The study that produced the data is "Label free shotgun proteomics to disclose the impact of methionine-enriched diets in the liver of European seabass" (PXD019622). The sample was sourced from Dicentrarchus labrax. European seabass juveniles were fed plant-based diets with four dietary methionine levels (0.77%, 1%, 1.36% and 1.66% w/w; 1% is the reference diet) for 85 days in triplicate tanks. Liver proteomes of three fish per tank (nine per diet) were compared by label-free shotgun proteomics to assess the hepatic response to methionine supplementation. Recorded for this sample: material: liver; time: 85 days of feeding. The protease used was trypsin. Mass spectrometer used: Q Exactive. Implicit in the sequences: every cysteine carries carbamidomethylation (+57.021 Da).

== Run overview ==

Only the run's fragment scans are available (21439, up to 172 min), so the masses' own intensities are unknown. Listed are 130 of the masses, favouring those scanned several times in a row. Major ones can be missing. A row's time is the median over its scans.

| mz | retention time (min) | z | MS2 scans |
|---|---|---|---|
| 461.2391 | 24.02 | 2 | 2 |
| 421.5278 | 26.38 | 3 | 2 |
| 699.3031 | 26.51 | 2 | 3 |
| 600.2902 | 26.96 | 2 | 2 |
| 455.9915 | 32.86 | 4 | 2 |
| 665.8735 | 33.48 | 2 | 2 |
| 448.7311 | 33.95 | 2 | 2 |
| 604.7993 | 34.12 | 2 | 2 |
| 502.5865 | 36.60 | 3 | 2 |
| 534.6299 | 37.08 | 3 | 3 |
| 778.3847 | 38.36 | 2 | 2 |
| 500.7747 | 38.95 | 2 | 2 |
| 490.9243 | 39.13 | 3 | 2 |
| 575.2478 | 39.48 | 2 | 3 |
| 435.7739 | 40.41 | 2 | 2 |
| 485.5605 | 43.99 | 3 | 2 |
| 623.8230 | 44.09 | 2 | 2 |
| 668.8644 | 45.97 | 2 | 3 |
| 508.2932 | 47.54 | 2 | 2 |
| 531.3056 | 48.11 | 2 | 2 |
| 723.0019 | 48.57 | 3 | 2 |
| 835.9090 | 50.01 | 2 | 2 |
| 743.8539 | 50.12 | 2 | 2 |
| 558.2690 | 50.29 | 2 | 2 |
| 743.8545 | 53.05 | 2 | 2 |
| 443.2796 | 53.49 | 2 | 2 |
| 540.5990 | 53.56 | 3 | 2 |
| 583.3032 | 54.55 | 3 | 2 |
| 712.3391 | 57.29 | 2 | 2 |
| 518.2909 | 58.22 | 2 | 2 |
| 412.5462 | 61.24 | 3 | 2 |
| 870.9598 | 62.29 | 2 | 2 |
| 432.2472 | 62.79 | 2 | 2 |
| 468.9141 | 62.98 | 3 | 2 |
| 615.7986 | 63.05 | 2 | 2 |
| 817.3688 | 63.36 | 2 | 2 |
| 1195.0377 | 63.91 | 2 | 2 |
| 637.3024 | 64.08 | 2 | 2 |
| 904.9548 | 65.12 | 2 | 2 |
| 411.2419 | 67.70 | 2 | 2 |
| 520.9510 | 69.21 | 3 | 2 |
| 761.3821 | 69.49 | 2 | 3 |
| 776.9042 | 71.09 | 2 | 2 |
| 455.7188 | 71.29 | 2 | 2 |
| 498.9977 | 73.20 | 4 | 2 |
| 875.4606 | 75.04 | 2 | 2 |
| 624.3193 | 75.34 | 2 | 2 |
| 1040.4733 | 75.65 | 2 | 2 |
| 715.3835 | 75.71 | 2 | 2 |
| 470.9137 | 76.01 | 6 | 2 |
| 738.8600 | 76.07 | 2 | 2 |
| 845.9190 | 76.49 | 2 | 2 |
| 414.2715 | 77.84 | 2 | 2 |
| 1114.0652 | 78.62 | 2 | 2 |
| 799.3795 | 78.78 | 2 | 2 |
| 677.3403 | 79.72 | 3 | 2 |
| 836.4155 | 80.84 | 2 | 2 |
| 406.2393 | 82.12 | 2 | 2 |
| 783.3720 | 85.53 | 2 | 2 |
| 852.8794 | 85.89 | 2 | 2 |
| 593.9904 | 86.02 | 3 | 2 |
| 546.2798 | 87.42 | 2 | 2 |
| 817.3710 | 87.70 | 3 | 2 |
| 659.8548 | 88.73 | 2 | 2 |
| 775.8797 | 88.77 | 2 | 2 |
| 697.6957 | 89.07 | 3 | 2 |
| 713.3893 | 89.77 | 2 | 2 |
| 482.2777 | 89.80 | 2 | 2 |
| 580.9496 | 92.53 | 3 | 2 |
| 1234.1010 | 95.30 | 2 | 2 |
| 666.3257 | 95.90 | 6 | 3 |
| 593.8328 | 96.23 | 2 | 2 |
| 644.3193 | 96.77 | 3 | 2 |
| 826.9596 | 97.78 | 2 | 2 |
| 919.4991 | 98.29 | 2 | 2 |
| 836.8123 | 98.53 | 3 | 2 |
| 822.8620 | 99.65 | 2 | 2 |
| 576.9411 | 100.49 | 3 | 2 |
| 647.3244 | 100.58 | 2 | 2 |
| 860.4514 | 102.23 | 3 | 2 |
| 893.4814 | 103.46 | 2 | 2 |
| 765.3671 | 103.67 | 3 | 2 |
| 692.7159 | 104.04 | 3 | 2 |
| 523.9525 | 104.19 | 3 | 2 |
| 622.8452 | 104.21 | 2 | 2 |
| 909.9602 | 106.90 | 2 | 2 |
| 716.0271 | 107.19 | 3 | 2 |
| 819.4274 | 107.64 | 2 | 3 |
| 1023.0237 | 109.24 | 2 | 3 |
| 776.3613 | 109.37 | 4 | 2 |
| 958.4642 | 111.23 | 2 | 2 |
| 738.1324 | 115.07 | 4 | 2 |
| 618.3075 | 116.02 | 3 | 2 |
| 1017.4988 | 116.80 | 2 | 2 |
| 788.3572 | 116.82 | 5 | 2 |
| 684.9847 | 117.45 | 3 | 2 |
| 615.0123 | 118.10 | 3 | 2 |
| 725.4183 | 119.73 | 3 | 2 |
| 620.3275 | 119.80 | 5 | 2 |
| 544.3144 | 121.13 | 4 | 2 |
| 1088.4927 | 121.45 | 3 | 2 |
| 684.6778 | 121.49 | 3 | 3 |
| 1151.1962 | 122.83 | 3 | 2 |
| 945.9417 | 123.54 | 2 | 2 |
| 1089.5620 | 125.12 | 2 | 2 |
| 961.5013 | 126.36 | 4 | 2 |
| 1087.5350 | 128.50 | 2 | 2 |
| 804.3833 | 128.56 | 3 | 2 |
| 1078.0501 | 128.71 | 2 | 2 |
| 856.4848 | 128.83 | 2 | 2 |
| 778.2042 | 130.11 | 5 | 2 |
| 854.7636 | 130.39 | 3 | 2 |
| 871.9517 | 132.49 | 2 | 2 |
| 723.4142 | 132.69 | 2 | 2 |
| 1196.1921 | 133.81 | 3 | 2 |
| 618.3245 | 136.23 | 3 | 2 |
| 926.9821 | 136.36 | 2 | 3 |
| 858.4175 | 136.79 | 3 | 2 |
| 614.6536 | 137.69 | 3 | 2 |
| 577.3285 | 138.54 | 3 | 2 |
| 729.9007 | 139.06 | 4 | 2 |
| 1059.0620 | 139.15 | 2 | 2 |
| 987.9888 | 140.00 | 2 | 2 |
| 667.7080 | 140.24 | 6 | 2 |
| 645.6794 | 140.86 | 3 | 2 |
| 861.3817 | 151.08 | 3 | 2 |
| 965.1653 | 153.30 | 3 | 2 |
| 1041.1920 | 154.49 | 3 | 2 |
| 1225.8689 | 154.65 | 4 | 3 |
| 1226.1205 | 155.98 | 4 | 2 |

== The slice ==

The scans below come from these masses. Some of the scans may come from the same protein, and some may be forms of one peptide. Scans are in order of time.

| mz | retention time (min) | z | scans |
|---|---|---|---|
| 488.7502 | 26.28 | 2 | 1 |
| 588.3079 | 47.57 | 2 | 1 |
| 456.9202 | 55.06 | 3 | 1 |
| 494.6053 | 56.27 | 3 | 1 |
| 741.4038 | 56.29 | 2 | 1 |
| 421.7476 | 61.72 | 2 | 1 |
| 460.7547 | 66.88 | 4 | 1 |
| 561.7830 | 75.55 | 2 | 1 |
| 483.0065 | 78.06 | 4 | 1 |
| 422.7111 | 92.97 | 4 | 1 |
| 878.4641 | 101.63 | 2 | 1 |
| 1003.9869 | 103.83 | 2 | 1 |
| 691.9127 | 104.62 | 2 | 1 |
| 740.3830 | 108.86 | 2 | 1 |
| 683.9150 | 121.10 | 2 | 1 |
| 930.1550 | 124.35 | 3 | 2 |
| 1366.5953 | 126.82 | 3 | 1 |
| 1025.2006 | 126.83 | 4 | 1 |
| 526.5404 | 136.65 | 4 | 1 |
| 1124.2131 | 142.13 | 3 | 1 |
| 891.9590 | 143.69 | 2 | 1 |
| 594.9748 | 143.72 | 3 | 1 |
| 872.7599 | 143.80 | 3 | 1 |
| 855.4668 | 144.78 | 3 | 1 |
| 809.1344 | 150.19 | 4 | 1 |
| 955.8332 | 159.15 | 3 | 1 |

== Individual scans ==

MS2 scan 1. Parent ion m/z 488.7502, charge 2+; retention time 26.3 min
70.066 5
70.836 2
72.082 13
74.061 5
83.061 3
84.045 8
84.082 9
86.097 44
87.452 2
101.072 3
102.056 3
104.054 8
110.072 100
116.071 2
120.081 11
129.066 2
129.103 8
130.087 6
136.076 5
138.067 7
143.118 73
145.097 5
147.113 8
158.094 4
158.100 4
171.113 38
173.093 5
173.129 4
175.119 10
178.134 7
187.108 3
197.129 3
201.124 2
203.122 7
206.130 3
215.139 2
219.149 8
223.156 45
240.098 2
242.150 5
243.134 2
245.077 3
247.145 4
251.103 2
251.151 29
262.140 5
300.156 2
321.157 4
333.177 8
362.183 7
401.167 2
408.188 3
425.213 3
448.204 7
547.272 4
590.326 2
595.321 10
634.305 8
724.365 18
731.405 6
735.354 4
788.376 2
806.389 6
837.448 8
Interpreted peaks: [(72.082, "imm. V"), (74.061, "imm. T"), (84.082, "imm. K-17"), (86.097, "imm. L/I"), (129.103, "y1-18"), (130.087, "y1-17"), (143.118, "a2"), (147.113, "y1"), (171.113, "b2"), (242.150, "b3"), (262.140, "y2"), (333.177, "y3"), (401.167, "internal VDAD"), (448.204, "y4"), (547.272, "y5"), (634.305, "y6"), (735.354, "y7"), (788.376, "y8-18"), (806.389, "y8")]
Candidate peptides:
1. GLATSVDADK [99%]

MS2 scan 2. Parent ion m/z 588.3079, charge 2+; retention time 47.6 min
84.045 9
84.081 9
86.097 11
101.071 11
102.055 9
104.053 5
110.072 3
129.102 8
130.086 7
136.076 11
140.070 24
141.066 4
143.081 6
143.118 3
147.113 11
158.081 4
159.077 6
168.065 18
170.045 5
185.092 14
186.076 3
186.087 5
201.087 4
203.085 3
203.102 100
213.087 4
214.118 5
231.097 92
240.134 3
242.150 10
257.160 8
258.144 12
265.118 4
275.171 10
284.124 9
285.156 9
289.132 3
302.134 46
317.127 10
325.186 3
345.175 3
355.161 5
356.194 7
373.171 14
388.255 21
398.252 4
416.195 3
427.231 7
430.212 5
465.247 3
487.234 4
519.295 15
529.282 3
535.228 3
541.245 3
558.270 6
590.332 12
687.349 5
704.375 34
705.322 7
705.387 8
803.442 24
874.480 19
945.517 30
Interpreted peaks: [(84.045, "imm. E-18"), (84.081, "imm. K-17"), (86.097, "imm. L/I"), (101.071, "imm. Q"), (102.055, "imm. E"), (104.053, "imm. M"), (129.102, "y1-18"), (130.086, "y1-17"), (143.081, "internal AA"), (147.113, "y1"), (186.087, "internal NA"), (201.087, "internal EA"), (203.085, "internal AM"), (203.102, "a2"), (213.087, "b2-18"), (214.118, "internal VN"), (231.097, "b2"), (242.150, "internal LQ"), (257.160, "y2-18"), (258.144, "y2-17"), (275.171, "y2"), (284.124, "b3-18"), (285.156, "internal AVN"), (302.134, "b3"), (317.127, "internal NAM"), (345.175, "a4"), (355.161, "b4-18"), (356.194, "internal AAVN"), (373.171, "b4"), (388.255, "y3"), (416.195, "internal VNAM"), (430.212, "internal NAML"), (519.295, "y4"), (590.332, "y5"), (687.349, "y6-17"), (704.375, "y6"), (803.442, "y7"), (874.480, "y8"), (945.517, "y9")]
Candidate peptides:
1. TEAAVNAMLQK [99%]

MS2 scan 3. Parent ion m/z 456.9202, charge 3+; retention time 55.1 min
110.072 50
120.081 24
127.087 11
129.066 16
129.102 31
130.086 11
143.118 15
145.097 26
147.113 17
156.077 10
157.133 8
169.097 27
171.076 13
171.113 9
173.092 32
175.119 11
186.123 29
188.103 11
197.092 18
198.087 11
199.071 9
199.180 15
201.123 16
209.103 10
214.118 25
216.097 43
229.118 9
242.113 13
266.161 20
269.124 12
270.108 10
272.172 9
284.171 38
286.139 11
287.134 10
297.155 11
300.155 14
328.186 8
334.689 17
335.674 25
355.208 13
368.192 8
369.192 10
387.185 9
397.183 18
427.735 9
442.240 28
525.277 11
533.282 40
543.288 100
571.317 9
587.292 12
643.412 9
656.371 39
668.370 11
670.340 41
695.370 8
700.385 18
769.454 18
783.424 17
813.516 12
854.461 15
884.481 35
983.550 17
Interpreted peaks: [(110.072, "imm. H"), (129.102, "y1-18"), (130.086, "y1-17"), (147.113, "y1"), (186.123, "a2"), (197.092, "b2-17"), (214.118, "b2"), (266.161, "y2-18"), (269.124, "internal NTA-18"), (284.171, "y2"), (286.139, "internal AVD"), (287.134, "internal NTA"), (297.155, "b3-18"), (328.186, "internal VDL"), (355.208, "y3"), (368.192, "b4-18"), (387.185, "internal TAVD"), (397.183, "internal TSAH"), (442.240, "y4"), (525.277, "y5-18"), (543.288, "y5"), (656.371, "y6"), (695.370, "b7-18"), (769.454, "y7"), (884.481, "y8"), (983.550, "y9")]
Candidate peptides:
1. VNTAVDLITSAHK [99%]

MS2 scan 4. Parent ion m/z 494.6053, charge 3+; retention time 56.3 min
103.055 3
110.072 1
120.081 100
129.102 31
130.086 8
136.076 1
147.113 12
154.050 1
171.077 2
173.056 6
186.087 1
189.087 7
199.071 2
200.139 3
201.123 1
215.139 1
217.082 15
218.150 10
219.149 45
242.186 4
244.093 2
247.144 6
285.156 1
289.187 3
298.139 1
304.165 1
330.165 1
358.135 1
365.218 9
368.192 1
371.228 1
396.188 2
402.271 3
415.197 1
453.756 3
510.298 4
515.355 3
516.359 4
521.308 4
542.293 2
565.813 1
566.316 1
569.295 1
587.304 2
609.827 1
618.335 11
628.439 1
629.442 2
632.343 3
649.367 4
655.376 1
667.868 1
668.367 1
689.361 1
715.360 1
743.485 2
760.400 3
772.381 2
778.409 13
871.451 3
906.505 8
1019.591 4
Interpreted peaks: [(120.081, "imm. F"), (129.102, "y1-18"), (130.086, "y1-17"), (147.113, "y1"), (186.087, "internal QG"), (189.087, "internal SE-28"), (199.071, "internal SE-18"), (200.139, "y2-18"), (201.123, "y2-17"), (217.082, "internal SE"), (218.150, "y2"), (219.149, "a2"), (242.186, "internal LK"), (247.144, "b2"), (285.156, "internal QGV"), (304.165, "internal GVF"), (330.165, "internal SEL"), (365.218, "y3"), (371.228, "internal ELK"), (453.756, "y8^2"), (510.298, "y9^2"), (521.308, "y5"), (565.813, "y10-18^2"), (566.316, "y10-18^2 13C"), (609.827, "y11-17^2"), (618.335, "y11^2"), (632.343, "y6-17"), (649.367, "y6"), (667.868, "y12^2"), (668.367, "y12^2 13C"), (760.400, "y7-18"), (778.409, "y7"), (906.505, "y8"), (1019.591, "y9")]
Candidate peptides:
1. FVSELKEQGVFAK [99%]

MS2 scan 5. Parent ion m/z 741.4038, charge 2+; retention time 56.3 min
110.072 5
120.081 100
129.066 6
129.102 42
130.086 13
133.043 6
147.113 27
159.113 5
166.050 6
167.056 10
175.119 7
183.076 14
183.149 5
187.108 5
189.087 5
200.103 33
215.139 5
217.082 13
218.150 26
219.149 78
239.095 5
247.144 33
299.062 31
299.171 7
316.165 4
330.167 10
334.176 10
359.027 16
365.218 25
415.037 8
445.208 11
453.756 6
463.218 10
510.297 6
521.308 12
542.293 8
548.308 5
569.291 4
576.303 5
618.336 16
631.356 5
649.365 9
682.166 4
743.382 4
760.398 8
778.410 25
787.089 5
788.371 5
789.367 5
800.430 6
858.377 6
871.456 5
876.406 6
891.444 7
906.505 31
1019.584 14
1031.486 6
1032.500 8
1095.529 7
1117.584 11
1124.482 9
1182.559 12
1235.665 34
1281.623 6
The same neutral mass as scan 4, in a different charge state and at about the same time. Recurring here: scan 4's y5, y6, y7, y8, y8^2, y9, y9^2 and y11^2.
Interpreted peaks: [(120.081, "imm. F"), (129.102, "y1-18"), (130.086, "y1-17"), (147.113, "y1"), (159.113, "internal VS-28"), (187.108, "internal VS"), (189.087, "internal SE-28"), (217.082, "internal SE"), (218.150, "y2"), (219.149, "a2"), (247.144, "b2"), (316.165, "b3-18"), (330.167, "internal SEL"), (334.176, "b3"), (365.218, "y3"), (445.208, "b4-18"), (453.756, "y8^2"), (463.218, "b4"), (510.297, "y9^2"), (521.308, "y5"), (548.308, "a5"), (576.303, "b5"), (618.336, "y11^2"), (649.365, "y6"), (760.398, "y7-18"), (778.410, "y7"), (906.505, "y8"), (1019.584, "y9"), (1117.584, "b10"), (1235.665, "y11")]
Candidate peptides:
1. FVSELKEQGVFAK [99%]

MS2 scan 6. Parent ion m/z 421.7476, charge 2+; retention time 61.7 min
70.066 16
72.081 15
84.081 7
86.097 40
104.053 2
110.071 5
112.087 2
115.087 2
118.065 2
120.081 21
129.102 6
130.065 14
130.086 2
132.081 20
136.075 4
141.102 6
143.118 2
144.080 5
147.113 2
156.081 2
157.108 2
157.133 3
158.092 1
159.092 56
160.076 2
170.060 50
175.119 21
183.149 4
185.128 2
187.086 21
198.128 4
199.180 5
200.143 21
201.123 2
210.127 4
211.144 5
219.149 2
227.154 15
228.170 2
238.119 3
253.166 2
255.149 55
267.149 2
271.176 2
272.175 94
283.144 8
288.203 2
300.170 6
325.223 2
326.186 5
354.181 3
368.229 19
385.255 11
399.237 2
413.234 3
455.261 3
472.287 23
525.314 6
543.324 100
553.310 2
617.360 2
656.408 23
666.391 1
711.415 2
Interpreted peaks: [(70.066, "imm. P"), (86.097, "imm. L/I"), (112.087, "imm. R-17"), (157.108, "y1-18"), (157.133, "internal IA-28"), (158.092, "y1-17"), (159.092, "imm. W"), (175.119, "y1"), (183.149, "internal PL-28"), (185.128, "internal IA"), (211.144, "internal PL"), (271.176, "y2-17"), (272.175, "a2"), (288.203, "y2"), (300.170, "b2"), (368.229, "y3-17"), (385.255, "y3"), (413.234, "p-17^2"), (455.261, "y4-17"), (472.287, "y4"), (525.314, "y5-18"), (543.324, "y5"), (656.408, "y6")]
Candidate peptides:
1. WIASPLR [99%]

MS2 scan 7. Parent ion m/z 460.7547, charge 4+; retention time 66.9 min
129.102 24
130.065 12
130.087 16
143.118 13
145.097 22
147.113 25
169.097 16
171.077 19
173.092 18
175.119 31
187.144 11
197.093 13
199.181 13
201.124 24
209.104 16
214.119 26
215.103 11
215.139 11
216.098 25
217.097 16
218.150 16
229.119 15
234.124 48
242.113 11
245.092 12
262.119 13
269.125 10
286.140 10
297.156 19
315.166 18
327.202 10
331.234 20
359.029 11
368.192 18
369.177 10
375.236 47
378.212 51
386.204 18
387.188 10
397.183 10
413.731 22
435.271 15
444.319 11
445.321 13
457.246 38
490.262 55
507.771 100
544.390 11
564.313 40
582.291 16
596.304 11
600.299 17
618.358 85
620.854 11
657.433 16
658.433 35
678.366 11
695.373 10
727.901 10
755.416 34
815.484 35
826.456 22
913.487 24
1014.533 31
Relative to scan 3, this peptide measures about 471.25 Da heavier. Recurring here: scan 3's b2. Moved by the same mass: that scan's y1 to 618.358 (y5 here), y2 to 755.416 (y6 here), y4 to 913.487 (y8 here).
Interpreted peaks: [(145.097, "internal TA-28"), (173.092, "internal TA"), (175.119, "y1"), (187.144, "internal IT-28"), (197.093, "b2-17"), (201.124, "internal IS"), (209.104, "internal AH"), (214.119, "b2"), (215.103, "internal VD"), (215.139, "internal IT"), (216.098, "internal NT"), (229.119, "internal DL"), (286.140, "internal AVD"), (297.156, "b3-18"), (315.166, "b3"), (368.192, "b4-18"), (369.177, "b4-17"), (375.236, "y3"), (378.212, "y6^2"), (386.204, "b4"), (387.188, "internal TAVD"), (397.183, "internal TSAH"), (413.731, "y7^2"), (457.246, "y8^2"), (490.262, "y4"), (507.771, "y9^2"), (564.313, "y10^2"), (582.291, "b6-18"), (600.299, "b6"), (618.358, "y5"), (620.854, "y11^2"), (678.366, "y12^2"), (695.373, "b7-18"), (727.901, "y13^2"), (755.416, "y6"), (913.487, "y8")]
Candidate peptides:
1. VNTAVDLITSAHKDISR [99%]

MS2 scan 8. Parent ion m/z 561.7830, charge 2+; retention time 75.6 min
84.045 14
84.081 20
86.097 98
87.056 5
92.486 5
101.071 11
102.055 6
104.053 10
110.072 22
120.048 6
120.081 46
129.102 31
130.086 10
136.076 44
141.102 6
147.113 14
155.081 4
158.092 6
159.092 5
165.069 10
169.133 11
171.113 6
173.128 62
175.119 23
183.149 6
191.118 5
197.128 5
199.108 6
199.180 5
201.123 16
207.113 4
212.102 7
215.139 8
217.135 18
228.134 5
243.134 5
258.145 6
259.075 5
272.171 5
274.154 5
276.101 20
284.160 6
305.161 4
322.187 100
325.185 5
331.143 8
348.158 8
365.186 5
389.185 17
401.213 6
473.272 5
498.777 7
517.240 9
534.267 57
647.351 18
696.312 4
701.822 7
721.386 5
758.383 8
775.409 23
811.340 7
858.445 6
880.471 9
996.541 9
Interpreted peaks: [(84.045, "imm. Q-17"), (86.097, "imm. L/I"), (101.071, "imm. Q"), (104.053, "imm. M"), (120.081, "imm. F"), (158.092, "y1-17"), (173.128, "a2"), (175.119, "y1"), (201.123, "b2"), (276.101, "internal M[+15.9949]Q"), (284.160, "b3-64"), (305.161, "y2-17"), (322.187, "y2"), (348.158, "b3"), (389.185, "internal LM[+15.9949]Q"), (517.240, "y4-17"), (534.267, "y4"), (647.351, "y5"), (758.383, "y6-17"), (775.409, "y6"), (858.445, "y7-64")]
Candidate peptides:
1. SLM[+15.9949]QLPDFR [99%]

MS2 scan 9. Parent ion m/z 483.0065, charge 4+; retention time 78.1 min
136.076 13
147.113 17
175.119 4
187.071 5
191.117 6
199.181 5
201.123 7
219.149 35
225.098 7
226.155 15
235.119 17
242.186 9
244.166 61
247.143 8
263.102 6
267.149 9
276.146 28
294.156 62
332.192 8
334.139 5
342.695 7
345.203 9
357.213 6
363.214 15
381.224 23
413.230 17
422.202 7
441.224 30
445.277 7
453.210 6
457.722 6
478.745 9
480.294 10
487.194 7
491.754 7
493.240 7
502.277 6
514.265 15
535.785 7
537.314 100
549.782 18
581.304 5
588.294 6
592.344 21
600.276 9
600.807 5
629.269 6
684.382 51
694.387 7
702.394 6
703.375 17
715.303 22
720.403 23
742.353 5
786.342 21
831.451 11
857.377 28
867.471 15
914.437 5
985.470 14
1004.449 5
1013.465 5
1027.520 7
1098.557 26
Interpreted peaks: [(147.113, "y1"), (191.117, "y3^2"), (226.155, "y2-18"), (242.186, "b2"), (244.166, "y2"), (294.156, "internal GVH"), (334.139, "internal FDA"), (342.695, "y6^2"), (357.213, "b3"), (363.214, "y3-18"), (381.224, "y3"), (441.224, "internal FGVH"), (453.210, "internal DISH"), (478.745, "b8^2"), (480.294, "y4"), (487.194, "internal SHFD"), (514.265, "b9^2"), (537.314, "y5"), (549.782, "b10^2"), (684.382, "y6"), (694.387, "b6"), (831.451, "y7"), (1027.520, "b9"), (1098.557, "b10")]
Candidate peptides:
1. LKDISHFDAAFFGVHPK [99%]
Looks chimeric with: VFQFLNAK (2+), giving b2 247.143, y3 332.192, y4 445.277, y5 592.344, y6 720.403, y7 867.471

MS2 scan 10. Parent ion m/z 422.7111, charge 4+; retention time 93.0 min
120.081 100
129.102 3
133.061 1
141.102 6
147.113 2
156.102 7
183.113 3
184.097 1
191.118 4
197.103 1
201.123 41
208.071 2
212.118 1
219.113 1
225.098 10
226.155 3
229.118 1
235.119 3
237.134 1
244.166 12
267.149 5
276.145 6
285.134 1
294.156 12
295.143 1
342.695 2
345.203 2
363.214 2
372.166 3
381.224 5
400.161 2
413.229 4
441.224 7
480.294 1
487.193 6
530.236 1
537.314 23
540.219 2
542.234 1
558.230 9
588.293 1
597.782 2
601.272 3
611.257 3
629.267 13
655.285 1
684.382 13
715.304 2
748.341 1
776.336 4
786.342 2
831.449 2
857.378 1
Against scan 9, the neutral mass is about 241.18 Da lighter. Recurring here: that scan's y2, y3, y3^2, y4, y5, y6, y6^2 and y7. Shifted by that mass: that scan's b9 to 786.342 (b7 here), b10 to 857.378 (b8 here).
Interpreted peaks: [(120.081, "imm. F"), (129.102, "y1-18"), (147.113, "y1"), (191.118, "y3^2"), (197.103, "internal SH-28"), (201.123, "a2"), (219.113, "internal AF"), (225.098, "internal SH"), (226.155, "y2-18"), (229.118, "b2"), (235.119, "internal HP"), (237.134, "internal VH"), (244.166, "y2"), (267.149, "internal FF-28"), (285.134, "internal HF"), (294.156, "internal GVH"), (295.143, "internal FF"), (342.695, "y6^2"), (363.214, "y3-18"), (372.166, "internal SHF"), (381.224, "y3"), (400.161, "internal HFD"), (441.224, "internal FGVH"), (480.294, "y4"), (487.193, "internal SHFD"), (537.314, "y5"), (684.382, "y6"), (715.304, "b6"), (786.342, "b7"), (831.449, "y7"), (857.378, "b8")]
Candidate peptides:
1. DISHFDAAFFGVHPK [99%]

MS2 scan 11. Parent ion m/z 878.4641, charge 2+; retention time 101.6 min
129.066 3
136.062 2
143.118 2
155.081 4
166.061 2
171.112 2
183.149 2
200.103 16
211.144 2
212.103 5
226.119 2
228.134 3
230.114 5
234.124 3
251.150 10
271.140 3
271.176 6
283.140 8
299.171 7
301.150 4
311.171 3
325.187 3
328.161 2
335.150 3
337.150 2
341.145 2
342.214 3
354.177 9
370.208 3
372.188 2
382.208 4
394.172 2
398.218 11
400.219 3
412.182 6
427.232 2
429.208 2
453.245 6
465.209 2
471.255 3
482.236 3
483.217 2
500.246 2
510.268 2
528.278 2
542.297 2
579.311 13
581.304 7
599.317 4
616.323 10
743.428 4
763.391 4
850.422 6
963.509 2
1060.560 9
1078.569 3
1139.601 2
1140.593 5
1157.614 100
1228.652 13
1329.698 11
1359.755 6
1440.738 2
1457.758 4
Interpreted peaks: [(129.066, "b2"), (143.118, "internal AV-28"), (171.112, "internal AV"), (183.149, "internal PL-28"), (200.103, "b3"), (211.144, "internal PL"), (212.103, "internal QT-18"), (228.134, "internal VQ"), (230.114, "internal QT"), (271.176, "a4"), (283.140, "internal QTA-18"), (299.171, "b4"), (301.150, "internal QTA"), (335.150, "y2"), (370.208, "internal AAVQ"), (400.219, "internal AVQT"), (427.232, "b5"), (510.268, "b6-18"), (528.278, "b6"), (542.297, "internal PPLSF"), (579.311, "y10^2"), (581.304, "b7-18"), (599.317, "b7"), (616.323, "y5"), (763.391, "y6"), (850.422, "y7"), (963.509, "y8"), (1060.560, "y9"), (1139.601, "y10-18"), (1157.614, "y10"), (1228.652, "y11"), (1329.698, "y12"), (1440.738, "y13-17"), (1457.758, "y13")]
Candidate peptides:
1. GAAVQTAPPLSFPAICR [99%]

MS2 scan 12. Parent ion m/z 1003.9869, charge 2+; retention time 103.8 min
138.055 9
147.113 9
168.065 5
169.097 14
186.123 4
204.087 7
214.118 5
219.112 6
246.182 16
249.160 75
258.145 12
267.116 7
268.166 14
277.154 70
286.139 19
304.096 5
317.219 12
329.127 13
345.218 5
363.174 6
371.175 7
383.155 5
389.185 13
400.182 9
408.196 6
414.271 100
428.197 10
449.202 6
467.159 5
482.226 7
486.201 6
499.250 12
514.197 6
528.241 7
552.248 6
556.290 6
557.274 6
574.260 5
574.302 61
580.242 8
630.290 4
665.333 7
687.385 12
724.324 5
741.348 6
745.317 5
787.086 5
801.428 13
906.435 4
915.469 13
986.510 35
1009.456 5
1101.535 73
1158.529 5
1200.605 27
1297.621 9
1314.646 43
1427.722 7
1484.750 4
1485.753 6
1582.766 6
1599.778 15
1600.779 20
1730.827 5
Interpreted peaks: [(147.113, "y1"), (169.097, "internal PA"), (186.123, "internal NV-28"), (214.118, "internal NV"), (246.182, "y2"), (249.160, "a2"), (268.166, "internal PAV"), (277.154, "b2"), (286.139, "internal N[+0.9840]GI"), (304.096, "internal MN[+0.9840]G"), (317.219, "y3"), (329.127, "internal CPA"), (371.175, "internal ICP"), (400.182, "internal N[+0.9840]GIN"), (408.196, "b3"), (414.271, "y4"), (428.197, "internal CPAV"), (467.159, "internal YMN[+0.9840]G"), (552.248, "a5"), (557.274, "y5-17"), (574.302, "y5"), (580.242, "b5"), (687.385, "y6"), (801.428, "y7"), (906.435, "b8"), (915.469, "y8"), (986.510, "y9"), (1101.535, "y10"), (1200.605, "y11"), (1297.621, "y12-17"), (1314.646, "y12"), (1427.722, "y13"), (1484.750, "y14"), (1485.753, "y14 13C"), (1582.766, "y15-17"), (1599.778, "y15"), (1600.779, "y15 13C"), (1730.827, "y16")]
Candidate peptides:
1. IYMN[+0.9840]GINVDANNICPAVK [98%]

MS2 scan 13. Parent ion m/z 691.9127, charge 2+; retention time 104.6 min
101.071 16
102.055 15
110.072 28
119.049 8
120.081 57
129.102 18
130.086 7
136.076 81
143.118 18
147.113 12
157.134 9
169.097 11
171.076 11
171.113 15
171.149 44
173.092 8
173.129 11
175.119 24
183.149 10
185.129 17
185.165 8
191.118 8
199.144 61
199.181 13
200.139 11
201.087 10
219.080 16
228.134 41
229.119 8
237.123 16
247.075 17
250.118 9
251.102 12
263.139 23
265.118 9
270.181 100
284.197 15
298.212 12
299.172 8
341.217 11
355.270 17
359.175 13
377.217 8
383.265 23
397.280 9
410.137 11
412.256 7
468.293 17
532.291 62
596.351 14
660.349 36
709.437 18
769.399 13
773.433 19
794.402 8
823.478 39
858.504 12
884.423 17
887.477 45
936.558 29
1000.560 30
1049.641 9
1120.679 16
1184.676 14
Interpreted peaks: [(101.071, "imm. Q"), (171.149, "a2"), (175.119, "y1"), (199.144, "b2"), (270.181, "b3"), (284.197, "internal VAL"), (298.212, "internal ALL"), (341.217, "internal LLN"), (355.270, "a4"), (383.265, "b4"), (397.280, "internal VALL"), (412.256, "internal ALLN"), (468.293, "y4-64"), (532.291, "y4"), (596.351, "y5-64"), (660.349, "y5"), (709.437, "y6-64"), (773.433, "y6"), (823.478, "y7-64"), (887.477, "y7"), (936.558, "y8-64"), (1000.560, "y8"), (1049.641, "y9-64"), (1120.679, "y10-64"), (1184.676, "y10")]
Candidate peptides:
1. VVALLNIQPM[+15.9949]LR [99%]

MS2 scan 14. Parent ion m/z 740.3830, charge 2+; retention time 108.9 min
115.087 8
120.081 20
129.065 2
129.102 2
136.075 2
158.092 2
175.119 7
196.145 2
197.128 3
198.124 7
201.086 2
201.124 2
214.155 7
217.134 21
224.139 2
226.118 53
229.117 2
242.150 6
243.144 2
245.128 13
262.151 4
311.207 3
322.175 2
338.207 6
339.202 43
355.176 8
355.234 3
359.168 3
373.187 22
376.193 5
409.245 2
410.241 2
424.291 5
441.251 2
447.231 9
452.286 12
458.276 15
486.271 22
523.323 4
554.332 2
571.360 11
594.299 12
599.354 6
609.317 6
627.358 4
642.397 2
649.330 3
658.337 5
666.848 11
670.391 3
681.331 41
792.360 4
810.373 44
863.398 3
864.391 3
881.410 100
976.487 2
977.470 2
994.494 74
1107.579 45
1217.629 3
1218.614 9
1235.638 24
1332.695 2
Interpreted peaks: [(120.081, "imm. F"), (158.092, "y1-17"), (175.119, "y1"), (198.124, "internal PQ-28"), (201.086, "internal AE"), (214.155, "internal QL-28"), (217.134, "a2"), (226.118, "internal PQ"), (242.150, "internal QL"), (245.128, "b2"), (262.151, "y2"), (339.202, "internal PQL"), (355.176, "b3-18"), (355.234, "internal QLL"), (359.168, "y3-17"), (373.187, "b3"), (376.193, "y3"), (447.231, "y4"), (452.286, "internal PQLL"), (458.276, "a4"), (486.271, "b4"), (523.323, "internal PQLLA"), (571.360, "a5"), (594.299, "y5"), (599.354, "b5"), (609.317, "y11-18^2"), (642.397, "a6"), (658.337, "y12-17^2"), (666.848, "y12^2"), (670.391, "b6"), (681.331, "y6"), (792.360, "y7-18"), (810.373, "y7"), (863.398, "y8-18"), (864.391, "y8-17"), (881.410, "y8"), (976.487, "y9-18"), (977.470, "y9-17"), (994.494, "y9"), (1107.579, "y10"), (1217.629, "y11-18"), (1218.614, "b11"), (1235.638, "y11"), (1332.695, "y12")]
Candidate peptides:
1. FPQLLAESFANSR [99%]

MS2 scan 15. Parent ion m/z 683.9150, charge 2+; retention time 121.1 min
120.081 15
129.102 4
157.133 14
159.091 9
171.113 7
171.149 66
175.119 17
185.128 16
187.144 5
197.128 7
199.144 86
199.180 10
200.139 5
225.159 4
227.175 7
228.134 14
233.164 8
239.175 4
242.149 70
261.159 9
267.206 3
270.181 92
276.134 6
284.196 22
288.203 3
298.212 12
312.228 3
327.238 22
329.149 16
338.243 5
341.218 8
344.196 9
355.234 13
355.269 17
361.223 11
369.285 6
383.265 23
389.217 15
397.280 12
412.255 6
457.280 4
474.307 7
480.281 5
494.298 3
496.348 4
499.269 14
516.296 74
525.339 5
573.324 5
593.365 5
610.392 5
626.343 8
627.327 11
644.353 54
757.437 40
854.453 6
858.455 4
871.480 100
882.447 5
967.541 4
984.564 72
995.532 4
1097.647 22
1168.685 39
Against scan 13, this peptide measures about 16.00 Da lighter. The peaks in common include scan 13's b2, b3, b4 and y1. Shifted by that mass: that scan's y4 to 516.296, y5 to 644.353, y6 to 757.437, y7 to 871.480, y8 to 984.564.
Interpreted peaks: [(157.133, "internal AL-28"), (171.113, "internal VA"), (171.149, "a2"), (175.119, "y1"), (185.128, "internal AL"), (199.144, "b2"), (199.180, "internal LL-28"), (200.139, "internal LN-28"), (227.175, "internal LL"), (228.134, "internal LN"), (242.149, "internal IQ"), (270.181, "b3"), (284.196, "internal VAL"), (288.203, "y2"), (298.212, "internal ALL"), (341.218, "internal LLN"), (355.269, "a4"), (383.265, "b4"), (397.280, "internal VALL"), (412.255, "internal ALLN"), (496.348, "b5"), (499.269, "y4-17"), (516.296, "y4"), (593.365, "b6-17"), (610.392, "b6"), (627.327, "y5-17"), (644.353, "y5"), (757.437, "y6"), (854.453, "y7-17"), (871.480, "y7"), (967.541, "y8-17"), (984.564, "y8"), (1097.647, "y9"), (1168.685, "y10")]
Candidate peptides:
1. VVALLNIQPMLR [99%]

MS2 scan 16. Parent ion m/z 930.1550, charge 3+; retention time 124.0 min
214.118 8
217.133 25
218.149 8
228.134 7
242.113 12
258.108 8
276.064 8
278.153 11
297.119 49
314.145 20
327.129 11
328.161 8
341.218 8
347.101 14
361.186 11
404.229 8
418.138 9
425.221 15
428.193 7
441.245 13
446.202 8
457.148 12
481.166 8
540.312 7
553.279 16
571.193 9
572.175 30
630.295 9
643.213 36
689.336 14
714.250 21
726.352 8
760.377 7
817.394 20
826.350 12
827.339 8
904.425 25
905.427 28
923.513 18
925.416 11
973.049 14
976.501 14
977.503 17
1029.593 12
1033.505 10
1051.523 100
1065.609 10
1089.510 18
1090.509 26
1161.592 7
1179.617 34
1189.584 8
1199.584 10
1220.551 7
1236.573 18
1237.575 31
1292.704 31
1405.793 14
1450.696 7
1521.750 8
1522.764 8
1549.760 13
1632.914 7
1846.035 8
Interpreted peaks: [(214.118, "internal VN"), (228.134, "internal NL"), (258.108, "internal DAA"), (276.064, "internal CD"), (278.153, "y2"), (297.119, "b3-17"), (314.145, "b3"), (328.161, "internal GGVN"), (341.218, "internal NLL"), (347.101, "internal CDA"), (361.186, "y6-18^2"), (418.138, "internal CDAA"), (425.221, "y3"), (441.245, "internal KPNT"), (457.148, "b4-17"), (553.279, "y4"), (571.193, "b5-18"), (572.175, "b5-17"), (643.213, "b6-17"), (714.250, "b7-17"), (826.350, "b8-18"), (827.339, "b8-17"), (923.513, "y17^2"), (925.416, "b9-18"), (973.049, "y18^2"), (1029.593, "y19^2"), (1033.505, "y9-18"), (1051.523, "y9"), (1179.617, "y10"), (1292.704, "y11"), (1405.793, "y12"), (1632.914, "y14"), (1846.035, "y17")]
Candidate peptides:
1. QGQCDAALVGGVNLLLKPNTSVQFMK [90%]

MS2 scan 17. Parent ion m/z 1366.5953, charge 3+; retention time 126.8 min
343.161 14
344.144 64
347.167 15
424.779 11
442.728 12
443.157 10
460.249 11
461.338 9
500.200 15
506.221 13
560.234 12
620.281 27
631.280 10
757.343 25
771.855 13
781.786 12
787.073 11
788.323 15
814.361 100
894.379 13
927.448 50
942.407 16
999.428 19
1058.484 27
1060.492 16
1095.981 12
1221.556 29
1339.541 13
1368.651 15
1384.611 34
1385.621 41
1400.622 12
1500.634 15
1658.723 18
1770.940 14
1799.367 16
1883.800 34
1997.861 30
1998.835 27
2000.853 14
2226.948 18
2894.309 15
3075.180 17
Interpreted peaks: [(343.161, "internal NID"), (344.144, "b3"), (347.167, "y3"), (460.249, "y4"), (500.200, "internal PESAD"), (506.221, "internal YNID"), (560.234, "b5-18"), (620.281, "y5"), (757.343, "y6"), (814.361, "y7"), (927.448, "y8"), (942.407, "y16^2"), (999.428, "y17^2"), (1058.484, "y9"), (1221.556, "y10"), (1384.611, "y11"), (1385.621, "y11 13C"), (1883.800, "y16"), (1997.861, "y17")]
Candidate peptides:
1. VEDFSSGSGGSNSATVYNIDINPESADYYMIGHCIDGR [90%]

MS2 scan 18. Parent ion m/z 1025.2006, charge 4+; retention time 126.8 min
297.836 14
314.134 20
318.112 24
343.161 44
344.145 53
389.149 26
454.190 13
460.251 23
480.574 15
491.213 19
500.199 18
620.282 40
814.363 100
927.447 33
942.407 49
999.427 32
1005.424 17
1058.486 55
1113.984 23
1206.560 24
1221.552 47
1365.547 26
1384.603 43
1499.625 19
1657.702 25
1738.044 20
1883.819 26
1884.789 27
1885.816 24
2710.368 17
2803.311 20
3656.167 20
Same neutral mass as scan 17, at another charge and at about the same time. Shared peaks include that scan's y7, y8, y9, y10, y11, y16, y16^2 and y17^2.
Interpreted peaks: [(314.134, "internal PES"), (343.161, "internal NID"), (344.145, "b3"), (389.149, "internal CID"), (460.251, "y4"), (491.213, "b4"), (500.199, "internal PESAD"), (620.282, "y5"), (814.363, "y7"), (927.447, "y8"), (942.407, "y16^2"), (999.427, "y17^2"), (1058.486, "y9"), (1221.552, "y10"), (1365.547, "b15-18"), (1384.603, "y11"), (1657.702, "y14"), (1883.819, "y16")]
Candidate peptides:
1. VEDFSSGSGGSNSATVYNIDINPESADYYMIGHCIDGR [90%]

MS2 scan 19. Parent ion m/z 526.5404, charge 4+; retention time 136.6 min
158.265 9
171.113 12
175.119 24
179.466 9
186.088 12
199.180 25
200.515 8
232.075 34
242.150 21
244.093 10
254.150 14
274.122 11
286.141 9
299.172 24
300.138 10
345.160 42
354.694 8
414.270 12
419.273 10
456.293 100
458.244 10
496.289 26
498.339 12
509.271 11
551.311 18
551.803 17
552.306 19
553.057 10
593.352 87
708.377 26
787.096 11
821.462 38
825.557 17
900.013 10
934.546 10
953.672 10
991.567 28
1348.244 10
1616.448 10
Interpreted peaks: [(171.113, "internal GL"), (175.119, "y1"), (186.088, "internal QG"), (232.075, "b2"), (242.150, "internal LQ"), (244.093, "internal QD"), (274.122, "internal CL"), (286.141, "internal DGL"), (299.172, "internal LQG"), (345.160, "b3"), (354.694, "y6^2"), (456.293, "y4"), (458.244, "b4"), (496.289, "y9^2"), (551.311, "y10-18^2"), (551.803, "y10-17^2"), (552.306, "y10-17^2 13C"), (593.352, "y5"), (708.377, "y6"), (821.462, "y7"), (934.546, "y8"), (991.567, "y9")]
Candidate peptides:
1. ACLLQDGLLQGLLDHPALR [99%]

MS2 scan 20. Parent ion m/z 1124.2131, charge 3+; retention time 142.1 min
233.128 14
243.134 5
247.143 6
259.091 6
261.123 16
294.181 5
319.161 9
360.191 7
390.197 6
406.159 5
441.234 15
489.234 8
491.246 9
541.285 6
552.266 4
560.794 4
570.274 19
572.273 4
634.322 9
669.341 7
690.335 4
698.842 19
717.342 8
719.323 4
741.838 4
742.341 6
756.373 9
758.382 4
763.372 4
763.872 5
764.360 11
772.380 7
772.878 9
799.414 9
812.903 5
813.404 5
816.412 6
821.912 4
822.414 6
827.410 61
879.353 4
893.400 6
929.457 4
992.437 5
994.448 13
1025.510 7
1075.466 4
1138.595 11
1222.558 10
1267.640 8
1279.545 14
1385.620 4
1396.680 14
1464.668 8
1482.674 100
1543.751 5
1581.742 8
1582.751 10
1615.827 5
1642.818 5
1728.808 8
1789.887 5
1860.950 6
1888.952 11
Interpreted peaks: [(233.128, "internal PY-28"), (243.134, "internal LE"), (247.143, "internal FV"), (259.091, "internal EE"), (261.123, "internal PY"), (319.161, "y3"), (360.191, "internal VPY"), (390.197, "y4"), (406.159, "internal EEF"), (441.234, "internal PTLE"), (489.234, "internal PYVE"), (491.246, "y5"), (541.285, "b4"), (560.794, "b10-18^2"), (570.274, "internal PTLEE"), (634.322, "b11^2"), (669.341, "b5"), (690.335, "b12-17^2"), (698.842, "b12^2"), (717.342, "internal PTLEEF"), (719.323, "internal PYVETE"), (741.838, "y13^2"), (742.341, "y13^2 13C"), (756.373, "b6"), (763.372, "b13-18^2"), (763.872, "b13-18^2 13C"), (764.360, "y7"), (772.380, "b13^2"), (772.878, "b13^2 13C"), (799.414, "a7"), (812.903, "b14-18^2"), (813.404, "b14-17^2"), (821.912, "b14^2"), (822.414, "b14^2 13C"), (827.410, "b7"), (893.400, "y8"), (994.448, "y9"), (1025.510, "b9"), (1138.595, "b10"), (1222.558, "y11"), (1267.640, "b11"), (1385.620, "y12"), (1396.680, "b12"), (1464.668, "y13-18"), (1482.674, "y13"), (1543.751, "b13"), (1581.742, "y14"), (1582.751, "y14 13C"), (1642.818, "b14"), (1728.808, "y15"), (1789.887, "b15"), (1860.950, "a16"), (1888.952, "b16")]
Candidate peptides:
1. RQQQQSAPTLEEFVFVPYVETECLTAN[+0.9840]GK [90%]

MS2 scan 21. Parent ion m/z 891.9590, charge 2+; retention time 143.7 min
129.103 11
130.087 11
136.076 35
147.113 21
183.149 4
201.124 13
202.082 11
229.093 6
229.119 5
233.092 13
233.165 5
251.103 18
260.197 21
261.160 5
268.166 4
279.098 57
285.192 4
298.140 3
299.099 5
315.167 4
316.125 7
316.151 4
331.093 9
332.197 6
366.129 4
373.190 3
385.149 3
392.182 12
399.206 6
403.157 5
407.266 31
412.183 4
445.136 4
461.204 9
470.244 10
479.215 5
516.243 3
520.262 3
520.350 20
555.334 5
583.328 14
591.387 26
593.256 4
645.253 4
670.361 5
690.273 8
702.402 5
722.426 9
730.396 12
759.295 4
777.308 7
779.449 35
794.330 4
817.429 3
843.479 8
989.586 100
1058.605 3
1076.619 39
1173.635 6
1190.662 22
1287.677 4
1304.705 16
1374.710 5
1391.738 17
Interpreted peaks: [(129.103, "y1-18"), (130.087, "y1-17"), (136.076, "imm. Y"), (147.113, "y1"), (201.124, "internal LS"), (202.082, "internal SN"), (229.093, "internal NN"), (229.119, "internal DL"), (233.165, "internal LF-28"), (251.103, "a2"), (260.197, "y2"), (261.160, "internal LF"), (268.166, "internal PLG"), (279.098, "b2"), (298.140, "internal DLS-18"), (315.167, "internal LSN"), (316.125, "internal SNN"), (316.151, "internal DLS"), (332.197, "internal ALF"), (373.190, "internal LGMA"), (392.182, "b3"), (399.206, "internal PLGM"), (403.157, "internal SNNS"), (407.266, "y3"), (461.204, "b4-18"), (470.244, "internal PLGMA"), (479.215, "b4"), (520.350, "y4"), (583.328, "internal PLGMAL"), (591.387, "y5"), (593.256, "b5"), (690.273, "b6-17"), (722.426, "y6"), (777.308, "b7-17"), (779.449, "y7"), (794.330, "b7"), (989.586, "y9"), (1058.605, "y10-18"), (1076.619, "y10"), (1173.635, "y11-17"), (1190.662, "y11"), (1287.677, "y12-17"), (1304.705, "y12"), (1374.710, "y13-17"), (1391.738, "y13")]
Candidate peptides:
1. YDLSNNSPLGMALFLK [99%]

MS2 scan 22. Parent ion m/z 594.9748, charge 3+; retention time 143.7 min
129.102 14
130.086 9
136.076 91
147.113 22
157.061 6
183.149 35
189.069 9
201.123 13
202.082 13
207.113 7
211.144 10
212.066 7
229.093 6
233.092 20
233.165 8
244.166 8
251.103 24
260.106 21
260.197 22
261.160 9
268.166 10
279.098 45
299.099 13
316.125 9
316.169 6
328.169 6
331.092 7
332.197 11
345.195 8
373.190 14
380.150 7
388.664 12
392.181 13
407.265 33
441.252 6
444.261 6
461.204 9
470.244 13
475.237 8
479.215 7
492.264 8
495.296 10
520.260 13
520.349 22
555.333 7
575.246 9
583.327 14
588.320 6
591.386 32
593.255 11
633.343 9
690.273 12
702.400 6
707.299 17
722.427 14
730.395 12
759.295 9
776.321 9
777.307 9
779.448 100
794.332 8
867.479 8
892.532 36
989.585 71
Same neutral mass as scan 21, at another charge and at about the same time. Shared peaks include that scan's y1, y2, y3, y4, y5, y6, y7 and y9.
Interpreted peaks: [(129.102, "y1-18"), (130.086, "y1-17"), (136.076, "imm. Y"), (147.113, "y1"), (183.149, "internal PL-28"), (189.069, "internal GM"), (201.123, "internal LS"), (202.082, "internal SN"), (211.144, "internal PL"), (229.093, "internal NN"), (233.165, "internal LF-28"), (251.103, "a2"), (260.106, "internal GMA"), (260.197, "y2"), (261.160, "internal LF"), (268.166, "internal PLG"), (279.098, "b2"), (316.125, "internal SNN"), (316.169, "internal MAL"), (332.197, "internal ALF"), (373.190, "internal LGMA"), (392.181, "b3"), (407.265, "y3"), (461.204, "b4-18"), (470.244, "internal PLGMA"), (479.215, "b4"), (495.296, "y9^2"), (520.349, "y4"), (575.246, "b5-18"), (583.327, "internal PLGMAL"), (591.386, "y5"), (593.255, "b5"), (690.273, "b6-17"), (707.299, "b6"), (722.427, "y6"), (776.321, "b7-18"), (777.307, "b7-17"), (779.448, "y7"), (794.332, "b7"), (892.532, "y8"), (989.585, "y9")]
Candidate peptides:
1. YDLSNNSPLGMALFLK [99%]

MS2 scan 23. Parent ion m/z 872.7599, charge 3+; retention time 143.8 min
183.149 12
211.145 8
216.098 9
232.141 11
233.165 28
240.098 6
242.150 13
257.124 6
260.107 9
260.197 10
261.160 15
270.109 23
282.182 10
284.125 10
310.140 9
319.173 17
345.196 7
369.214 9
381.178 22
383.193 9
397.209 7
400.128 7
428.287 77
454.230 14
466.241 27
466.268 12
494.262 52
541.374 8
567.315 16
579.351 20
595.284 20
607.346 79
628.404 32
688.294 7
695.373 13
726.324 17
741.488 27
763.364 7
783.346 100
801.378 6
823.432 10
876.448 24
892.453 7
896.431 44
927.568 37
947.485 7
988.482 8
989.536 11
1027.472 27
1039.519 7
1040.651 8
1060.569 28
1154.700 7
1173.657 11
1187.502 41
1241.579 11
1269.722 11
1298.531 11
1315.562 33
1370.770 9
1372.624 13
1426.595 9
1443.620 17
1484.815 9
Interpreted peaks: [(183.149, "a2"), (211.145, "b2"), (232.141, "y2"), (242.150, "internal LQ"), (257.124, "internal QQ"), (270.109, "internal PGD"), (282.182, "internal AIP"), (284.125, "internal PDA"), (310.140, "internal PPD"), (319.173, "y3"), (381.178, "internal PPDA"), (383.193, "internal IPGD"), (397.209, "internal PDAI"), (454.230, "internal PGDLA"), (466.241, "y4"), (466.268, "a5"), (494.262, "b5"), (567.315, "internal PGDLAL"), (579.351, "a6"), (595.284, "y5"), (607.346, "b6"), (726.324, "y6"), (783.346, "y7"), (876.448, "b9"), (896.431, "y8"), (989.536, "b10"), (1027.472, "y9"), (1060.569, "b11"), (1173.657, "b12"), (1187.502, "y10"), (1298.531, "y11-17"), (1315.562, "y11"), (1426.595, "y12-17"), (1443.620, "y12")]
Candidate peptides:
1. LPPDAIPGDLALQQCMLGMEFSGR [99%]

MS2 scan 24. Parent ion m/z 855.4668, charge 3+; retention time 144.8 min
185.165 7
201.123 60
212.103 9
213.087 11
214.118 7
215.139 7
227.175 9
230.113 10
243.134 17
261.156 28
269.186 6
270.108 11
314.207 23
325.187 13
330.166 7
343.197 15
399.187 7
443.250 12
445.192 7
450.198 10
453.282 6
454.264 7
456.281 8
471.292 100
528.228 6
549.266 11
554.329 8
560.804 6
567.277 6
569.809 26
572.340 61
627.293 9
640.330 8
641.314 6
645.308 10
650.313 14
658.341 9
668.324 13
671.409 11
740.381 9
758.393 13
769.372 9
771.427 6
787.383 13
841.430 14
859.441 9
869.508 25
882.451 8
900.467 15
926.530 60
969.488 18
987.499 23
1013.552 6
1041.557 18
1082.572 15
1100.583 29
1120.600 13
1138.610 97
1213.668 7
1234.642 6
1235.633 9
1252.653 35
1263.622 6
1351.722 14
Interpreted peaks: [(201.123, "b2"), (212.103, "internal NP"), (213.087, "internal PD"), (214.118, "internal VN"), (215.139, "internal LT"), (227.175, "internal LL"), (230.113, "internal TQ"), (243.134, "internal LE"), (261.156, "y2"), (270.108, "internal PDG"), (314.207, "b3"), (325.187, "internal PLN"), (330.166, "internal LES"), (343.197, "internal LTQ"), (443.250, "b4"), (445.192, "internal LESD"), (453.282, "y4-18"), (454.264, "y4-17"), (456.281, "internal LTQL"), (471.292, "y4"), (554.329, "y5-18"), (560.804, "y11-18^2"), (567.277, "internal PDGPTV"), (569.809, "y11^2"), (572.340, "y5"), (627.293, "b6-18"), (645.308, "b6"), (671.409, "y6"), (740.381, "b7-18"), (758.393, "b7"), (841.430, "b8-18"), (859.441, "b8"), (869.508, "y8"), (926.530, "y9"), (969.488, "b9-18"), (987.499, "b9"), (1041.557, "y10"), (1082.572, "b10-18"), (1100.583, "b10"), (1120.600, "y11-18"), (1138.610, "y11"), (1213.668, "b11"), (1234.642, "y12-18"), (1235.633, "y12-17"), (1252.653, "y12"), (1351.722, "y13")]
Candidate peptides:
1. SLLESDLTQLLVNPDGPTVTPLNK [99%]

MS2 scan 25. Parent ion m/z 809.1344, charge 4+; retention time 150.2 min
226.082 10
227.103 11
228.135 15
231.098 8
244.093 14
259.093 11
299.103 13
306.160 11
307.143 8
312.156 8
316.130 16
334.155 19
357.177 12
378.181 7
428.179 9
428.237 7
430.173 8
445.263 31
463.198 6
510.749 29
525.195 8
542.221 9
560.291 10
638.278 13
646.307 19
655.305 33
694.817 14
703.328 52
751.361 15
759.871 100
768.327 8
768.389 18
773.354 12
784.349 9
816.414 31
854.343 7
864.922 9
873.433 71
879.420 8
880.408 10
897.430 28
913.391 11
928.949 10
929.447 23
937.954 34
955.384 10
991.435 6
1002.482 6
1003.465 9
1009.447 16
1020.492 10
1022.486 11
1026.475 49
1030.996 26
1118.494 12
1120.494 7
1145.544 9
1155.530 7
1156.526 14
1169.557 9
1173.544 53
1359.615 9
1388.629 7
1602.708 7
Interpreted peaks: [(226.082, "internal EN-18"), (227.103, "internal PE"), (228.135, "internal NL"), (231.098, "internal TE"), (244.093, "internal EN"), (259.093, "internal EE"), (306.160, "internal FW-28"), (316.130, "internal WE"), (334.155, "internal FW"), (357.177, "internal NLE"), (428.179, "internal PESN"), (428.237, "y3-17"), (430.173, "internal WEN"), (445.263, "y3"), (463.198, "internal EFW"), (510.749, "y8^2"), (542.221, "internal PESNN"), (560.291, "y4"), (638.278, "b6-17"), (646.307, "y11^2"), (655.305, "b6"), (694.817, "y12-17^2"), (703.328, "y12^2"), (751.361, "b7-17"), (759.871, "y13^2"), (768.389, "b7"), (773.354, "y6-17"), (816.414, "y14^2"), (864.922, "y15-17^2"), (873.433, "y15^2"), (879.420, "b8-18"), (880.408, "b8-17"), (897.430, "b8"), (928.949, "y16-18^2"), (929.447, "y16-17^2"), (937.954, "y16^2"), (1002.482, "y8-18"), (1003.465, "y8-17"), (1009.447, "b9-17"), (1020.492, "y8"), (1022.486, "y17-17^2"), (1026.475, "b9"), (1030.996, "y17^2"), (1118.494, "y9-17"), (1145.544, "a10"), (1155.530, "b10-18"), (1156.526, "b10-17"), (1173.544, "b10"), (1359.615, "b11"), (1388.629, "y12-17"), (1602.708, "b13")]
Candidate peptides:
1. LPESNNLEEFWENLLNGVDMVTEDNRR [90%]
2. PLESNNLEEFWENLLNGVDMVTEDNRR [10%]
The peaks leave doubt about the order of one residue pair.

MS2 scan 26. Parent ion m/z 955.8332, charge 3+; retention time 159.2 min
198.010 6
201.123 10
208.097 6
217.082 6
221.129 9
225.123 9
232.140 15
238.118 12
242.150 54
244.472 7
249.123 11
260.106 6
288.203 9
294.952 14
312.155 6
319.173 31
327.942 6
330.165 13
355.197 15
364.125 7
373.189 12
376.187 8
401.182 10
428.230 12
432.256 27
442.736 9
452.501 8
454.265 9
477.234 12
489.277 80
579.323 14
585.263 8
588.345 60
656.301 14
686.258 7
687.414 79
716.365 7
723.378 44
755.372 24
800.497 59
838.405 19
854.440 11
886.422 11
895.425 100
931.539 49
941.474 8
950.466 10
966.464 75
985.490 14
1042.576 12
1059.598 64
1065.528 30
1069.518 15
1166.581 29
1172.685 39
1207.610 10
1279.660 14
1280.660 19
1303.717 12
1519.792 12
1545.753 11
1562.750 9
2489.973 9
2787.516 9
Interpreted peaks: [(201.123, "internal VT"), (217.082, "internal DT"), (221.129, "internal TF-28"), (225.123, "b2-17"), (232.140, "y2"), (242.150, "b2"), (249.123, "internal TF"), (260.106, "internal QM"), (312.155, "internal LDT-18"), (319.173, "y3"), (330.165, "internal LDT"), (373.189, "internal MLQ"), (376.187, "internal FLD"), (428.230, "b3"), (432.256, "y4"), (477.234, "internal TFLD"), (489.277, "y5"), (588.345, "y6"), (687.414, "y7"), (800.497, "y8"), (886.422, "b7"), (931.539, "y9"), (985.490, "b8"), (1042.576, "y10-17"), (1059.598, "y10"), (1069.518, "b9-17"), (1172.685, "y11"), (1303.717, "y12"), (1519.792, "y14"), (1562.750, "b13")]
Candidate peptides:
1. LQWTGNWVTFLDTMLQMIVVGLSGR [99%]

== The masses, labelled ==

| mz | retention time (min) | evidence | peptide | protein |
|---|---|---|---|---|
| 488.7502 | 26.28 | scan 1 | GLATSVDADK | Fatty acid synthase (A0A8C4H7N3) |
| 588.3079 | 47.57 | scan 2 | TEAAVNAMLQK | Fatty acid synthase (A0A8C4H7N3) |
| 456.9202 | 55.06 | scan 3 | VNTAVDLITSAHK | Fatty acid synthase (A0A8C4H7N3) |
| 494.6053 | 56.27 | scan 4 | FVSELKEQGVFAK | Fatty acid synthase (A0A8C4H7N3) |
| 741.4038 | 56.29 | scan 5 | FVSELKEQGVFAK | Fatty acid synthase (A0A8C4H7N3) |
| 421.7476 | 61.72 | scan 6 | WIASPLR | Fatty acid synthase (A0A8C4H7N3) |
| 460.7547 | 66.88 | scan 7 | VNTAVDLITSAHKDISR | Fatty acid synthase (A0A8C4H7N3) |
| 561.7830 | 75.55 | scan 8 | SLM[+15.9949]QLPDFR | Fatty acid synthase (A0A8C4H7N3) |
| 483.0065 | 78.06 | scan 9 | LKDISHFDAAFFGVHPK | Fatty acid synthase (A0A8C4H7N3) |
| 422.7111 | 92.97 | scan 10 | DISHFDAAFFGVHPK | Fatty acid synthase (A0A8C4H7N3) |
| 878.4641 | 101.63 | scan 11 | GAAVQTAPPLSFPAICR | Fatty acid synthase (A0A8C4H7N3) |
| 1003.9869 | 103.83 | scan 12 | IYMN[+0.9840]GINVDANNICPAVK | Fatty acid synthase (A0A8C4H7N3) |
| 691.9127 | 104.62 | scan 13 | VVALLNIQPM[+15.9949]LR | Fatty acid synthase (A0A8C4H7N3) |
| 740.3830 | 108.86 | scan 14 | FPQLLAESFANSR | Fatty acid synthase (A0A8C4H7N3) |
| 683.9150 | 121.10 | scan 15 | VVALLNIQPMLR | Fatty acid synthase (A0A8C4H7N3) |
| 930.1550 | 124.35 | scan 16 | QGQCDAALVGGVNLLLKPNTSVQFMK | Fatty acid synthase (A0A8C4H7N3) |
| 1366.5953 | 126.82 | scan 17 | VEDFSSGSGGSNSATVYNIDINPESADYYMIGHCIDGR | Fatty acid synthase (A0A8C4H7N3) |
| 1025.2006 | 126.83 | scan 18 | VEDFSSGSGGSNSATVYNIDINPESADYYMIGHCIDGR | Fatty acid synthase (A0A8C4H7N3) |
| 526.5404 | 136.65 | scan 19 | ACLLQDGLLQGLLDHPALR | Fatty acid synthase (A0A8C4H7N3) |
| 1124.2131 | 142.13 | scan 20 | RQQQQSAPTLEEFVFVPYVETECLTAN[+0.9840]GK | Fatty acid synthase (A0A8C4H7N3) |
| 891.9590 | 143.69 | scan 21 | YDLSNNSPLGMALFLK | Fatty acid synthase (A0A8C4H7N3) |
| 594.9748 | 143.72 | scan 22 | YDLSNNSPLGMALFLK | Fatty acid synthase (A0A8C4H7N3) |
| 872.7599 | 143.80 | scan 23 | LPPDAIPGDLALQQCMLGMEFSGR | Fatty acid synthase (A0A8C4H7N3) |
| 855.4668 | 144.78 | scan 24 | SLLESDLTQLLVNPDGPTVTPLNK | Fatty acid synthase (A0A8C4H7N3) |
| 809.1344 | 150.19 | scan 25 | LPESNNLEEFWENLLNGVDMVTEDNRR | Fatty acid synthase (A0A8C4H7N3) |
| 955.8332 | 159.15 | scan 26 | LQWTGNWVTFLDTMLQMIVVGLSGR | Fatty acid synthase (A0A8C4H7N3) |

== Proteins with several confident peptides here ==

- Scans 1, 2, 3, 4, 5, 6, 7, 8, 9, 10, 11, 12, 13, 14, 15, 16, 17, 18, 19, 20, 21, 22, 23, 24, 25 and 26: 22 peptides of Fatty acid synthase (A0A8C4H7N3). These scans cover residues 13-39, 54-70, 177-202, 430-440, 486-494, 638-650, 780-797, 824-861, 1001-1025, 1086-1114, 1192-1210, 1241-1252, 1533-1539, 1570-1593, 1608-1617, 1699-1711, 1759-1774, 1849-1865, 2200-2223 and 2381-2397 of its 2495 residues.